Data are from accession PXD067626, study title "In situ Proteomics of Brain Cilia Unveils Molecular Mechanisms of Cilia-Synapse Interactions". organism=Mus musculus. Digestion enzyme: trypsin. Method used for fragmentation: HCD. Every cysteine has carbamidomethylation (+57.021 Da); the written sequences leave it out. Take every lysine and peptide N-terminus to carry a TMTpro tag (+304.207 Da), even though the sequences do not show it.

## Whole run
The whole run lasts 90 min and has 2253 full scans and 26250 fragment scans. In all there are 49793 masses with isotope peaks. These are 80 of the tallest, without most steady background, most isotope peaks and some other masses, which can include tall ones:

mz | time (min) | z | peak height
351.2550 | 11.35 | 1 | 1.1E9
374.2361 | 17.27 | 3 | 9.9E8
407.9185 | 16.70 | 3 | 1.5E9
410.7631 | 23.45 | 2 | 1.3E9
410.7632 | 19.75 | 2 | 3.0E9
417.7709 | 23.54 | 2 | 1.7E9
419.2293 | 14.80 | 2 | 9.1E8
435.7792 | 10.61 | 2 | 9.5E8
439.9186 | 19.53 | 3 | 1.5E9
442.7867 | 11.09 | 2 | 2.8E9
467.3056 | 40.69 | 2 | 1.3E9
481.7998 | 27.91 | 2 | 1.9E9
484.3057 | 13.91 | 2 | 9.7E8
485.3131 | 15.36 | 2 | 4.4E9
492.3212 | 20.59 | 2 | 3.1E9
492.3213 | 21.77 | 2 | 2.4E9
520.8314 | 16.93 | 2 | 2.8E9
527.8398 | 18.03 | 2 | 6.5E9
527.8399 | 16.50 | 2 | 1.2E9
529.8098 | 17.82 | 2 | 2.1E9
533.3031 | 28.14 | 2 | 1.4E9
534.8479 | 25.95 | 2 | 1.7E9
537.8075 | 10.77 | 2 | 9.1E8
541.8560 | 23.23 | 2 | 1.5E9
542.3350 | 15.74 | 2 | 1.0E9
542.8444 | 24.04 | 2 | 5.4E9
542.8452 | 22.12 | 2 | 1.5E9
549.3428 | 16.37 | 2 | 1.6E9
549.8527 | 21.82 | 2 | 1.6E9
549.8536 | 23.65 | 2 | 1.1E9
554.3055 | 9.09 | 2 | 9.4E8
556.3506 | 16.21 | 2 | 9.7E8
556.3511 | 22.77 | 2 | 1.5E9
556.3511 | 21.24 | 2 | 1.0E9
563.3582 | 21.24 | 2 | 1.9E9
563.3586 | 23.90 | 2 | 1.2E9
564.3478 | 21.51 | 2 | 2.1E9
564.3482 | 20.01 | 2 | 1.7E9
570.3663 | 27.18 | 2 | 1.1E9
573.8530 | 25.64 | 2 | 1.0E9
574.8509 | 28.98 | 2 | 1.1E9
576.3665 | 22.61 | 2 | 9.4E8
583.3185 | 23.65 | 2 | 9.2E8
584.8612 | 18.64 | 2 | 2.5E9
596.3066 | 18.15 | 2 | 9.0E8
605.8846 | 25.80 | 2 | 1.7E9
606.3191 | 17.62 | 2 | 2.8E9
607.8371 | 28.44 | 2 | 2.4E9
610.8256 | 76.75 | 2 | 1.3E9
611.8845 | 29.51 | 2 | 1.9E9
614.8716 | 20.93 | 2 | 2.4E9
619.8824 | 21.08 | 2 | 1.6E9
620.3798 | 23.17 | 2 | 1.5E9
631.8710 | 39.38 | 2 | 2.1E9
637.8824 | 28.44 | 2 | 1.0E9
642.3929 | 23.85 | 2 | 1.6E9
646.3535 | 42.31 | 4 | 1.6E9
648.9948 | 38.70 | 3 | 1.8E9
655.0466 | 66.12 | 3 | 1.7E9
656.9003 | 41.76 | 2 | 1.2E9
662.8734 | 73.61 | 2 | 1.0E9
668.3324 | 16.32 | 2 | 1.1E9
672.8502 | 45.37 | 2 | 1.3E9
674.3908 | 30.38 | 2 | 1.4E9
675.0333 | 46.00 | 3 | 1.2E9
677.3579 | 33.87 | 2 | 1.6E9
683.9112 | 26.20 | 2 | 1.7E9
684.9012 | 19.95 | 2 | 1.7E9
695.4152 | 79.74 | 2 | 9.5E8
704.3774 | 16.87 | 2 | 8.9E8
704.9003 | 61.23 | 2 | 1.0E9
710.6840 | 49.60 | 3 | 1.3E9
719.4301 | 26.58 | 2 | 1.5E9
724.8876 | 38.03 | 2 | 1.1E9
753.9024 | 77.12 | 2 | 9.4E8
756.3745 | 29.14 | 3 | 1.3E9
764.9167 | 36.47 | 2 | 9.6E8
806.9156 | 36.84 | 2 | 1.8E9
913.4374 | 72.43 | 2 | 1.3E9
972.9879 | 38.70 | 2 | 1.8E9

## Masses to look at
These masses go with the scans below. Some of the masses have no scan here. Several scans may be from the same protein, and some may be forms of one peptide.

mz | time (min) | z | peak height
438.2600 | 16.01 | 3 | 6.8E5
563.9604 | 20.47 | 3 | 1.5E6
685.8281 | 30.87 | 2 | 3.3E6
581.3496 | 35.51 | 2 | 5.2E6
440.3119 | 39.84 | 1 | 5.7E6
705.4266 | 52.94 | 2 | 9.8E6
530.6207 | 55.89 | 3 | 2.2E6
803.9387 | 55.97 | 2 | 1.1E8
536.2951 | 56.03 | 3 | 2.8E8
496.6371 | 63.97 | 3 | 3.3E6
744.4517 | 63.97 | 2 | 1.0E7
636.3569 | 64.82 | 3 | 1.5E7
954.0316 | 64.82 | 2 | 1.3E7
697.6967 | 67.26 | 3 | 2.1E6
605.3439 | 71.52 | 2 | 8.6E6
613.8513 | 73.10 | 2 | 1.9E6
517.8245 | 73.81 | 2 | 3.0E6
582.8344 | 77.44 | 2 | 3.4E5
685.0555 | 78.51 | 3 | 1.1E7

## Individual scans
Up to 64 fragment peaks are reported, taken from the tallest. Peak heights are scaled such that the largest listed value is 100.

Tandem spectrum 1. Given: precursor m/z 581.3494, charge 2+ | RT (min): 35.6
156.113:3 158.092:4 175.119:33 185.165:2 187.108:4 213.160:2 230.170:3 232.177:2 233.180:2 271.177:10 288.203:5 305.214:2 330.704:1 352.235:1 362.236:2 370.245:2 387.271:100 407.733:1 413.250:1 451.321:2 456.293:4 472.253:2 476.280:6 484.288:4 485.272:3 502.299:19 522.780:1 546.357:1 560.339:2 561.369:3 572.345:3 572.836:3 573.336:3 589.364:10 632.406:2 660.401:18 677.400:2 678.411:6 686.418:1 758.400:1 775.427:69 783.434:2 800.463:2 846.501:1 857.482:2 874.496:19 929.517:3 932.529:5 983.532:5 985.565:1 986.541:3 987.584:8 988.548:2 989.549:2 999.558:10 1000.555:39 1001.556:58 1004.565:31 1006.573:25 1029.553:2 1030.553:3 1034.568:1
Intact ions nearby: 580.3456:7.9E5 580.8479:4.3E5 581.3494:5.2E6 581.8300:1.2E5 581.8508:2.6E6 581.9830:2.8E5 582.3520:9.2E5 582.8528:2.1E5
Likeliest peptide: GNLAN[+0.9840]VIR
Est. probability: 0.99
Explained peaks:
y1-NH3 158.09
y1 175.12
int VI-CO 185.17
int VI 213.16
y2-NH3 271.18
y2 288.20
tag ion 305.21
b1 362.24
y3-NH3 370.25
y3 387.27
b2 476.28
y4-H2O 484.29
y4-NH3 485.27
y4 502.30
a3 561.37
precursor-H2O++ 572.35
precursor-NH3++ 572.84
y5 573.34
b3 589.36
a4 632.41
b4 660.40
y6 686.42
b5-NH3 758.40
b5 775.43
y7-NH3 783.43
y7 800.46
a6 846.50
b6 874.50
b7 987.58

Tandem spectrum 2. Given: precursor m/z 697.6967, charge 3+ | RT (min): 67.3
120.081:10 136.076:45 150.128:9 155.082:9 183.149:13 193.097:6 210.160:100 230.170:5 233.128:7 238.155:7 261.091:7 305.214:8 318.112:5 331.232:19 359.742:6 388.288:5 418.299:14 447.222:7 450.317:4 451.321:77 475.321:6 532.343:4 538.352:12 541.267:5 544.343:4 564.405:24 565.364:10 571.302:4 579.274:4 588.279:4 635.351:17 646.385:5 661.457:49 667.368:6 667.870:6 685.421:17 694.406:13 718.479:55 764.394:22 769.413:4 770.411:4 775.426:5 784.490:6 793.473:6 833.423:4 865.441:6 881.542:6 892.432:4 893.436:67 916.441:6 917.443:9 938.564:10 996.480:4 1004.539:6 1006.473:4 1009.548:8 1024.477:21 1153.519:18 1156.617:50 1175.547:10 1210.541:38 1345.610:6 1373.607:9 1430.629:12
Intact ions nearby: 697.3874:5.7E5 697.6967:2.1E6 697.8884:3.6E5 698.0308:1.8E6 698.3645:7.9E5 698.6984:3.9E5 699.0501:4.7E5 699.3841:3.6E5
Likeliest peptide: LGCEEMEGYGPLK
Est. probability: 0.99
Explained peaks:
immonium Y 136.08
int GP 155.08
int EM 261.09
tag ion 305.21
int MEG 318.11
y3++ 331.23
y4++ 359.74
b1 418.30
y1 451.32
b2 475.32
y2 564.41
b3 635.35
y3 661.46
y4 718.48
b4 764.39
a5 865.44
y5 881.54
b5 893.44
y6 938.56
a6 996.48
b6-H2O 1006.47
b6 1024.48
b7 1153.52
b8 1210.54
a9 1345.61
b9 1373.61
b10 1430.63
Probable co-eluting peptide: NLNEDDTSLVFSK, charge 3, m/z 697.38; its peaks: b2 532.34, y2 538.35, b3 646.39, y3 685.42, b4 775.43, y4 784.49

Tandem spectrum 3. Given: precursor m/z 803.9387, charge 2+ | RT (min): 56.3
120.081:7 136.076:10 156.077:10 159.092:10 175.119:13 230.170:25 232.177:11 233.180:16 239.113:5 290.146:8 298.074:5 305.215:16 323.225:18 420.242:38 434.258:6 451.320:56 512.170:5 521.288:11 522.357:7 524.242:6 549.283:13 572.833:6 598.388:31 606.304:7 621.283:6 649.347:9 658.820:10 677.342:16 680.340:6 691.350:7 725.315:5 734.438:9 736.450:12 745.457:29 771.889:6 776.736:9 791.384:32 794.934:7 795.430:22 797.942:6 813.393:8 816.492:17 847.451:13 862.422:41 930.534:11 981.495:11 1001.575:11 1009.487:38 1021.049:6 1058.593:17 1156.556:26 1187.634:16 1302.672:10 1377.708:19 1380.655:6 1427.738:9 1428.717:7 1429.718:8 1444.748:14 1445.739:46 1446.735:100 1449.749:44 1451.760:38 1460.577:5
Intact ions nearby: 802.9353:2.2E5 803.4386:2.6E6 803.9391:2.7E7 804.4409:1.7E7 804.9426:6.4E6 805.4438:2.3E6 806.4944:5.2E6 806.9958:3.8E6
Likeliest peptide: DEGANAFFK
Est. probability: 0.99
Explained peaks:
immonium F 120.08
tag ion 305.22
b1 420.24
y1 451.32
a2 521.29
b2 549.28
y2 598.39
b3 606.30
a4 649.35
b4 677.34
y3 745.46
b5 791.38
precursor-H2O++ 794.93
precursor-NH3++ 795.43
y4 816.49
b6 862.42
y5 930.53
a7 981.50
y6 1001.58
b7 1009.49
y7 1058.59
b8 1156.56
y8 1187.63

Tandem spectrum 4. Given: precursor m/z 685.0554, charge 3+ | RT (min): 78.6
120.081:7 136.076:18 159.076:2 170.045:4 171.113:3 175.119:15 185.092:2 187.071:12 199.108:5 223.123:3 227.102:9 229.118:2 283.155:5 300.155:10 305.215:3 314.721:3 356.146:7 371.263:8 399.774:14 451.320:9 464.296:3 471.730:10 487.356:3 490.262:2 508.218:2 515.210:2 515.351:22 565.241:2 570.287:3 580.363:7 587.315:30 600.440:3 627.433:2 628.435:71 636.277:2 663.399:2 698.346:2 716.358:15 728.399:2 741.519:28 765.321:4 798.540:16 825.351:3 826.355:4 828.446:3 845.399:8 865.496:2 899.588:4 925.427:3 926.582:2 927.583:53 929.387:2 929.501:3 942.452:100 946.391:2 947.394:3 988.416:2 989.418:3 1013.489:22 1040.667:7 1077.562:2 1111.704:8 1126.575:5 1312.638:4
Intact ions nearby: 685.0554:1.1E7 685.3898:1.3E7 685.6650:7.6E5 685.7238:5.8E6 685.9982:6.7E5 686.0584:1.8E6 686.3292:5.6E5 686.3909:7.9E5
Likeliest peptide: PLLIGELAPEEPSLDR
Est. probability: 0.99
Explained peaks:
int GE-CO 159.08
int IG 171.11
y1 175.12
int PS 185.09
int GE 187.07
int PE-CO 199.11
int PE 227.10
int LD 229.12
int IGE 300.16
tag ion 305.22
int PEE 356.15
y8++ 471.73
a2 487.36
y4 490.26
b2 515.35
y5-NH3 570.29
y5 587.32
a3 600.44
b3 628.44
y6-H2O 698.35
y6 716.36
b4 741.52
b5 798.54
y7 845.40
a6 899.59
y8-NH3 925.43
b6 927.58
y8 942.45
y9 1013.49
b7 1040.67
b8 1111.70
y10 1126.58
y12 1312.64

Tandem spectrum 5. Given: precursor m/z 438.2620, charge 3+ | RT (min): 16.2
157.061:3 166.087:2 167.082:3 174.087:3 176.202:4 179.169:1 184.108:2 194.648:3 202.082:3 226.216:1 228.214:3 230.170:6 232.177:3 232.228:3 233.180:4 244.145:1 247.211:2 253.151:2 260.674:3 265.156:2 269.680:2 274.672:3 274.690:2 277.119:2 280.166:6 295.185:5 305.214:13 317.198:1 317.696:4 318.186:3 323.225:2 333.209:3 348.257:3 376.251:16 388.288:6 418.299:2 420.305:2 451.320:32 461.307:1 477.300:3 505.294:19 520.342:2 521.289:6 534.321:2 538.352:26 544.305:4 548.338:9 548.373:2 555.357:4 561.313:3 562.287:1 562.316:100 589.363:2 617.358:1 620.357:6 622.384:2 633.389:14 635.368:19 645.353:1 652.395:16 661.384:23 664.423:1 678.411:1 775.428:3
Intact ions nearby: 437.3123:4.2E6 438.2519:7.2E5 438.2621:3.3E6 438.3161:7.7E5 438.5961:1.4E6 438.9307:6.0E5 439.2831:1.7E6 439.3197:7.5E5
Likeliest peptide: AEGVNSK
Est. probability: 0.95
Explained peaks:
int NS-CO 174.09
int NS 202.08
y2-H2O++ 260.67
y2++ 269.68
tag ion 305.21
y3-H2O++ 317.70
y3-NH3++ 318.19
a1 348.26
b1 376.25
y1 451.32
a2 477.30
b2 505.29
y2-H2O 520.34
a3 534.32
y2 538.35
b3-H2O 544.31
b3 562.32
a4 633.39
y3-NH3 635.37
y3 652.40
b4 661.38
b5 775.43

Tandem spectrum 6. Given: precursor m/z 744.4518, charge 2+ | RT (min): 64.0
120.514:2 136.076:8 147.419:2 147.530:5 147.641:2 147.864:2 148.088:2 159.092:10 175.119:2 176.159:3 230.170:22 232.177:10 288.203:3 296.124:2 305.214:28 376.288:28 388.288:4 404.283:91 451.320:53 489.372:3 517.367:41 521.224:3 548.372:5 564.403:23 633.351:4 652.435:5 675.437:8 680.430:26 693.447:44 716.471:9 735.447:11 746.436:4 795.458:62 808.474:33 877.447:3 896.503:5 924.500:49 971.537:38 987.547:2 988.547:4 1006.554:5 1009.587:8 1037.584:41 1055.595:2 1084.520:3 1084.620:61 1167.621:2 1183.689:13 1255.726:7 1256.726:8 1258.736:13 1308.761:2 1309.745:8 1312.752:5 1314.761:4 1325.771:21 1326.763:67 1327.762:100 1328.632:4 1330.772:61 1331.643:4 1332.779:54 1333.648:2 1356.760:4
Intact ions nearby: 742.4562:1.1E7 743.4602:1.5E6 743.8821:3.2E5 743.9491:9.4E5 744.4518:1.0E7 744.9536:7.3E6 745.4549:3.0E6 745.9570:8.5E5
Likeliest peptide: VLYDEIK
Est. probability: 0.99
Explained peaks:
immonium Y 136.08
tag ion 305.21
a1 376.29
b1 404.28
y1 451.32
a2 489.37
b2 517.37
int LYDE 521.22
y2 564.40
a3 652.44
y3-H2O 675.44
b3 680.43
y3 693.45
precursor-H2O++ 735.45
b4 795.46
y4 808.47
a5 896.50
b5 924.50
y5 971.54
a6 1009.59
b6 1037.58
y6 1084.62

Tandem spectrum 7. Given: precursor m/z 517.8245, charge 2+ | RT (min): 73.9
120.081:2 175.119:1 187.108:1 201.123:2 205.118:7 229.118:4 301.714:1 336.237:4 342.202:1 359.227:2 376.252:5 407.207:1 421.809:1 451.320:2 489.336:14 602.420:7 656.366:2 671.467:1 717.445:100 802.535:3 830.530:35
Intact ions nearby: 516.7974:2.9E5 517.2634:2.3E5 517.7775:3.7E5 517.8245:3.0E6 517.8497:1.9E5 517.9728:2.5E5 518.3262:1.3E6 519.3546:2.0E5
Likeliest peptide: ALIDIVS
Est. probability: 0.98
Explained peaks:
y2-H2O 187.11
int ID-CO 201.12
y2 205.12
int ID 229.12
int LID 342.20
b1 376.25
b2 489.34
b3 602.42
b4 717.45
a5 802.54
b5 830.53

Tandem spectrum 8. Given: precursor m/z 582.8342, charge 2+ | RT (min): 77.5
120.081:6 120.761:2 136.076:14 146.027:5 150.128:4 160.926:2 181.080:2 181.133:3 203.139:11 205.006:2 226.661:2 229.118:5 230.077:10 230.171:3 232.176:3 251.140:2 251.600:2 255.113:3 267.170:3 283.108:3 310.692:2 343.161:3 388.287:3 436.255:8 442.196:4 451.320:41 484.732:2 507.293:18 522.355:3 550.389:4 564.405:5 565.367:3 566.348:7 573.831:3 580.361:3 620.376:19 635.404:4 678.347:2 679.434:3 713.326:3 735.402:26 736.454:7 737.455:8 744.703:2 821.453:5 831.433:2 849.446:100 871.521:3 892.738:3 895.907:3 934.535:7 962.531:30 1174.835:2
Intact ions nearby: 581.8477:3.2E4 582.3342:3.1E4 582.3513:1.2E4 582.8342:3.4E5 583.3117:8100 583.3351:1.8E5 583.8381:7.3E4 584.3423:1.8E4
Likeliest peptide: MALDNLLA
Est. probability: 0.99
Explained peaks:
y2 203.14
int LD 229.12
int DN 230.08
int LDN 343.16
b1 436.26
b2 507.29
precursor-H2O++ 573.83
b3 620.38
b4 735.40
a5 821.45
b5-H2O 831.43
b5 849.45
a6 934.54
b6 962.53

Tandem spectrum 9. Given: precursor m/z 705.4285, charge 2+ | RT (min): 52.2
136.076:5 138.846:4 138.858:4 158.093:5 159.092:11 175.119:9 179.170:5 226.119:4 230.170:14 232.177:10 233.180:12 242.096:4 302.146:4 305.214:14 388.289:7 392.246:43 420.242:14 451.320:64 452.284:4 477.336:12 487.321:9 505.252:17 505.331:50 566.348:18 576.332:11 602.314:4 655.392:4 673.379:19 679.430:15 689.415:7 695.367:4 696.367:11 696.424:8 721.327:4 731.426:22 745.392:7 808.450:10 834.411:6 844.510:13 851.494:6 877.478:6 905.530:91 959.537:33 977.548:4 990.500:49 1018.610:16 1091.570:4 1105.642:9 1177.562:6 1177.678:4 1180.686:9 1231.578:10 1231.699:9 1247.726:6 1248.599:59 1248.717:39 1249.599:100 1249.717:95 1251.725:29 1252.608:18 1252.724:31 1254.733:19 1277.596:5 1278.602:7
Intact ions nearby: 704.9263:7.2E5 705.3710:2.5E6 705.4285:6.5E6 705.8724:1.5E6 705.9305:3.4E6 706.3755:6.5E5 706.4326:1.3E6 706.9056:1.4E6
Likeliest peptide: SLPEIDK
Est. probability: 0.95
Explained peaks:
tag ion 305.21
b1 392.25
y1 451.32
a2 477.34
b2-H2O 487.32
b2 505.33
y2 566.35
y3 679.43
precursor-H2O++ 696.42
b4 731.43
b5 844.51
y5 905.53
b6 959.54
y6 1018.61

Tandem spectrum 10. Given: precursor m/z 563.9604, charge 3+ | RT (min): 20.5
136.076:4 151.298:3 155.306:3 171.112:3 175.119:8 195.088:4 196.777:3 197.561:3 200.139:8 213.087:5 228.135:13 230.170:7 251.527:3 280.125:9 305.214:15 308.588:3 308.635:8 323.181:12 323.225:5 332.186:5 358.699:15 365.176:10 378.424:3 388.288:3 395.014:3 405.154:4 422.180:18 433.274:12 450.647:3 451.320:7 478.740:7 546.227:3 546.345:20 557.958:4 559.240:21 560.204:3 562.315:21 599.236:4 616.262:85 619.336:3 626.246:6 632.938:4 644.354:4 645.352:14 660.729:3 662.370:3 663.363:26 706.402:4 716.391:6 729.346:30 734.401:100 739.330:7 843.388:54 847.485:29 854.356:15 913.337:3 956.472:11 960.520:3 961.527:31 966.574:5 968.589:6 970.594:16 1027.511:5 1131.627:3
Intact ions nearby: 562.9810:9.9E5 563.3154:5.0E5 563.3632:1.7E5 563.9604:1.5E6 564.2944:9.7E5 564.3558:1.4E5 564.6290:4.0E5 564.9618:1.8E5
Likeliest peptide: QETAINIGHSCR
Est. probability: 0.99
Explained peaks:
int IG 171.11
y1 175.12
int GH 195.09
int IN-CO 200.14
int IN 228.14
y4++ 280.13
tag ion 305.21
y5++ 308.64
y6++ 365.18
y3-NH3 405.15
y3 422.18
b1 433.27
y8++ 478.74
precursor-H2O+++ 557.96
y4 559.24
b2 562.32
y5-NH3 599.24
y5 616.26
b3-H2O 645.35
b3 663.36
a4 706.40
b4-H2O 716.39
y6 729.35
b4 734.40
y7 843.39
b5 847.49
y8 956.47
b6 961.53
y9 1027.51
b8 1131.63

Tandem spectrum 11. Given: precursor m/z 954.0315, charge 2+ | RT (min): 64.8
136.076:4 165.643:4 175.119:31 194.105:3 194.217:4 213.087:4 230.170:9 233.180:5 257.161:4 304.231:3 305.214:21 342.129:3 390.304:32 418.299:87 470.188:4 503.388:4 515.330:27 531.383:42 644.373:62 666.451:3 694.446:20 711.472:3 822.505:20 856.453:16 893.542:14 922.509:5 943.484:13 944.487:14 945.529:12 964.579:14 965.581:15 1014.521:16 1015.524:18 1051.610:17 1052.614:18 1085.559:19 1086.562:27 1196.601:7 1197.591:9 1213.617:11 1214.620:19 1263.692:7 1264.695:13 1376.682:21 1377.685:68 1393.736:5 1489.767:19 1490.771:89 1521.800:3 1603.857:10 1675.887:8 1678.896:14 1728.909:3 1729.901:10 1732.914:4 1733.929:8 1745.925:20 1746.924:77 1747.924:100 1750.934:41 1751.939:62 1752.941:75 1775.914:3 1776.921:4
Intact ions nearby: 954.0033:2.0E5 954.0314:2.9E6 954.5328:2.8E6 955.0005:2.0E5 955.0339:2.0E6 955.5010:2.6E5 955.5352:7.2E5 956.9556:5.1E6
Likeliest peptide: IIYQAASPDEGALVR
Est. probability: 0.99
Explained peaks:
immonium Y 136.08
y1 175.12
y2-NH3 257.16
tag ion 305.21
int PDE 342.13
a1 390.30
b1 418.30
int PDEGA 470.19
a2 503.39
y5 515.33
b2 531.38
y6 644.37
a3 666.45
b3 694.45
b4 822.51
y8 856.45
b5 893.54
y9 943.48
y9 isotope 944.49
b6 964.58
b6 isotope 965.58
y10 1014.52
y10 isotope 1015.52
b7 1051.61
b7 isotope 1052.61
y11 1085.56
y12-NH3 1196.60
y12 1213.62
b9 1263.69
y13 1376.68
y14 1489.77

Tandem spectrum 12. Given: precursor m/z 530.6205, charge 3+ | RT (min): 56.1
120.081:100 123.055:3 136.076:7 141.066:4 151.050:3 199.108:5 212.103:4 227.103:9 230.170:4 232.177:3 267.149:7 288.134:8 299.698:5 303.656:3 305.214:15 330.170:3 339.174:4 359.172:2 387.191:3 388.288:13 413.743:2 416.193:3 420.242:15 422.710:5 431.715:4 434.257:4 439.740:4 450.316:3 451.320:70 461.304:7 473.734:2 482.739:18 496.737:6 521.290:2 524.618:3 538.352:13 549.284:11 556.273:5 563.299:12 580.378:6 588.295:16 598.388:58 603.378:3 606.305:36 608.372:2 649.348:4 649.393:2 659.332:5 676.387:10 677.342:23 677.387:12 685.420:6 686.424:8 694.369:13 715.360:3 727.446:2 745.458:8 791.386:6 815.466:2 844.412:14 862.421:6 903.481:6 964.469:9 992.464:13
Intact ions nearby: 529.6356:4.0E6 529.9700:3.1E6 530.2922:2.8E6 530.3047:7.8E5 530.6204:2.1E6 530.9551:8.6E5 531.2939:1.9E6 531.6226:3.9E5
Likeliest peptide: DEGAN[-17.0265]AFFK
Est. probability: 0.35
Explained peaks:
immonium F 120.08
y2++ 299.70
tag ion 305.21
b1 420.24
y1 451.32
y7++ 521.29
precursor-H2O+++ 524.62
b2 549.28
y2-H2O 580.38
b3-H2O 588.30
y2 598.39
b3 606.31
a4 649.35
b4-H2O 659.33
b4 677.34
y3-H2O 727.45
y3 745.46
a7 964.47
b7 992.46

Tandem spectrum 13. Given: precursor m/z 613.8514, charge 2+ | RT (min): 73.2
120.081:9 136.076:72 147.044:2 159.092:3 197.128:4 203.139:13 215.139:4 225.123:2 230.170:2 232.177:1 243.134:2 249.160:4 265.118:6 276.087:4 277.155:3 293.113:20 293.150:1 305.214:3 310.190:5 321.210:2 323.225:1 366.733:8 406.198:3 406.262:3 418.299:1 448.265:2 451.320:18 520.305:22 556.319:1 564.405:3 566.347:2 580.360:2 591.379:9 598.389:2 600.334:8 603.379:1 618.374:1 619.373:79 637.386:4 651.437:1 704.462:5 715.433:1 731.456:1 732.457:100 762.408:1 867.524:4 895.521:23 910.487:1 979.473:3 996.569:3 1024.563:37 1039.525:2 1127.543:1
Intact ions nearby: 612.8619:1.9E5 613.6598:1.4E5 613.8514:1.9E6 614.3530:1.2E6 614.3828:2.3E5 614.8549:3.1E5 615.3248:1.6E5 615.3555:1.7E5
Likeliest peptide: TNVLYELA
Est. probability: 0.99
Explained peaks:
immonium Y 136.08
y2 203.14
int EL-CO 215.14
int EL-H2O 225.12
int EL 243.13
int LY-CO 249.16
int YE-CO 265.12
int LY 277.16
int YE 293.11
tag ion 305.21
int LYE 406.20
b1 406.26
b2 520.31
a3 591.38
b3 619.37
a4 704.46
b4-NH3 715.43
b4 732.46
a5 867.52
b5 895.52
a6 996.57
b6 1024.56

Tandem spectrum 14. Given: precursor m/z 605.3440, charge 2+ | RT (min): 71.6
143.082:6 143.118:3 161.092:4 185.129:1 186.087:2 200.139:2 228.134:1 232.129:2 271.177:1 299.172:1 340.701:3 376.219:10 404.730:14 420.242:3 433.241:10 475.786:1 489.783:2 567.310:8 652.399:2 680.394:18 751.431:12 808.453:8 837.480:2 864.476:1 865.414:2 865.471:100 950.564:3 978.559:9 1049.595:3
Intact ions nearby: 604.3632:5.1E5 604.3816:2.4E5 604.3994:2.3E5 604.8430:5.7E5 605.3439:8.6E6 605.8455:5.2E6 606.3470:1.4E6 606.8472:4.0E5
Likeliest peptide: DFLAGGIAAA
Est. probability: 0.99
Explained peaks:
y2-H2O 143.08
y2 161.09
int LA 185.13
int AGG 186.09
int GGI 228.13
y3 232.13
int LAGG 299.17
b1 420.24
b2 567.31
a3 652.40
b3 680.39
b4 751.43
b5 808.45
a6 837.48
b6 865.47
a7 950.56
b7 978.56
b8 1049.60

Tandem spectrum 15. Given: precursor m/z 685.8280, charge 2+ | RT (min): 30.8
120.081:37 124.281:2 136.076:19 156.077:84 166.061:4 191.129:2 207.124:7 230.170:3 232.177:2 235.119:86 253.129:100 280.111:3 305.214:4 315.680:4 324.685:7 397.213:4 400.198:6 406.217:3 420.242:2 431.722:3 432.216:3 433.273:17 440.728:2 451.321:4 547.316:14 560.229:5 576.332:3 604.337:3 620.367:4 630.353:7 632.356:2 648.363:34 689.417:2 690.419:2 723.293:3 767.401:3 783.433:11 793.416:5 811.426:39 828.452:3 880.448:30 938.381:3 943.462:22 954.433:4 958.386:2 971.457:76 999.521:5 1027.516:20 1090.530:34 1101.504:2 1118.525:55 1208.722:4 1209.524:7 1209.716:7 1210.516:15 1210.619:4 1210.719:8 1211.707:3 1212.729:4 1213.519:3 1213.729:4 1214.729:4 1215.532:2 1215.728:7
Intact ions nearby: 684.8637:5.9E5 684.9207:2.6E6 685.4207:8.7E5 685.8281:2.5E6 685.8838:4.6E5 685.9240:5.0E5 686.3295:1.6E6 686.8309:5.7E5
Likeliest peptide: QNTYCFPH
Est. probability: 0.99
Explained peaks:
immonium F 120.08
immonium Y 136.08
y1 156.08
y2-H2O 235.12
y2 253.13
tag ion 305.21
y3 400.20
b1 433.27
b2 547.32
y4 560.23
a3 620.37
b3-H2O 630.35
b3 648.36
y5 723.29
a4 783.43
b4-H2O 793.42
b4 811.43
y7 938.38
a5 943.46
b5-NH3 954.43
b5 971.46
a6 1090.53
b6-NH3 1101.50
b6 1118.53

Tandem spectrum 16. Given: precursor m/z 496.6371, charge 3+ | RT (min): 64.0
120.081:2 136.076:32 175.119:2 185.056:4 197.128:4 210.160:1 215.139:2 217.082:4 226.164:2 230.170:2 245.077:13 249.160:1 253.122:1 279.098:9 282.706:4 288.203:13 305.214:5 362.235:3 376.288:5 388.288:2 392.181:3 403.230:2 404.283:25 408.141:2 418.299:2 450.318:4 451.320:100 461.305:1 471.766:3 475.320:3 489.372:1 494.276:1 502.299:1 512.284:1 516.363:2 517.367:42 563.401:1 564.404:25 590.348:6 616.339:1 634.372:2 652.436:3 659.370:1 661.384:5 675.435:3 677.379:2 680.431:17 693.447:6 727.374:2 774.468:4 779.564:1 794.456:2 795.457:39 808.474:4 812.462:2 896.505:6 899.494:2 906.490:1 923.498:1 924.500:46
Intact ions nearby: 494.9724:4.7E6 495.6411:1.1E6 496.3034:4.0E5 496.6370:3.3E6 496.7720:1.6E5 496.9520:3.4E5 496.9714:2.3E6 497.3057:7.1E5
The same neutral mass as scan 6, at another charge and at about the same time. The peaks in common include scan 6's b2, b3, b4, b5, y1, y2, y3 and y4.
Likeliest peptide: VLYDEIK
Est. probability: 0.99
Explained peaks:
immonium Y 136.08
int DE-CO 217.08
y1++ 226.16
int DE 245.08
int YD 279.10
y2++ 282.71
tag ion 305.21
a1 376.29
int LYD 392.18
b1 404.28
int YDE 408.14
y1 451.32
a2 489.37
b2 517.37
y2 564.40
a3 652.44
y3-H2O 675.44
b3 680.43
y3 693.45
b4 795.46
y4 808.47
a5 896.51
b5-H2O 906.49
b5 924.50

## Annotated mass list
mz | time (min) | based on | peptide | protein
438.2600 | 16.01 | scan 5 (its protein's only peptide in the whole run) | AEGVNSK | Eif2b5 (rests on one peptide)
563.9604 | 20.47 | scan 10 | QETAINIGHSCR | Atp8a1
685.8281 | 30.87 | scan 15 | QNTYCFPH | Gapvd1
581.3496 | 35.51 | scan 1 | GNLAN[+0.9840]VIR | Slc25a4 (or a close relative)
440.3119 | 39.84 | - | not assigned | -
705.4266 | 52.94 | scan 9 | SLPEIDK | Por
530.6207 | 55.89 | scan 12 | DEGAN[-17.0265]AFFK (only a guess) | Slc25a4, if the peptide is right
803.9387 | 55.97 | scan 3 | DEGANAFFK | Slc25a4
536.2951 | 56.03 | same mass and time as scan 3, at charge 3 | DEGANAFFK | Slc25a4
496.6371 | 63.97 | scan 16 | VLYDEIK | Slc25a4 (or a close relative)
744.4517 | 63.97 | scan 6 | VLYDEIK | Slc25a4 (or a close relative)
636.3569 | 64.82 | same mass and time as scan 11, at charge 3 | IIYQAASPDEGALVR | Atp8a1
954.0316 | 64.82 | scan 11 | IIYQAASPDEGALVR | Atp8a1
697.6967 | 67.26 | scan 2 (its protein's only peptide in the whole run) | LGCEEMEGYGPLK | Pdpk1 (rests on one peptide)
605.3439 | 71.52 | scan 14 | DFLAGGIAAA | Slc25a4
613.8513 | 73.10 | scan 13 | TNVLYELA | Por
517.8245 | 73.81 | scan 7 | ALIDIVS | Fads2
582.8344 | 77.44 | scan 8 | MALDNLLA | Gapvd1
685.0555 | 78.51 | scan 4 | PLLIGELAPEEPSLDR | Fads2

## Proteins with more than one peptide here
- Scans 1, 3, 6, 14 and 16: 4 peptides of ADP/ATP translocase 1 (Slc25a4, P48962). These scans cover residues 11-20, 73-80, 264-272 and 289-295 of its 298 residues. 2 of the peptides could also come from a close relative. Scan 12 may belong here too.
- Scans 4 and 7: 2 peptides of Acyl-CoA 6-desaturase (Fads2, Q9Z0R9). These scans cover residues 88-103 and 422-428 of its 444 residues.
- Scans 8 and 15: 2 peptides of GTPase-activating protein and VPS9 domain-containing protein 1 (Gapvd1, Q6PAR5). These scans cover residues 271-278 and 435-442 of its 1458 residues.
- Scans 9 and 13: 2 peptides of NADPH--cytochrome P450 reductase (Por, P37040). These scans cover residues 124-130 and 383-390 of its 678 residues.
- Scans 10 and 11: 2 peptides of Phospholipid-transporting ATPase IA (Atp8a1, P70704). These scans cover residues 499-513 and 689-700 of its 1164 residues.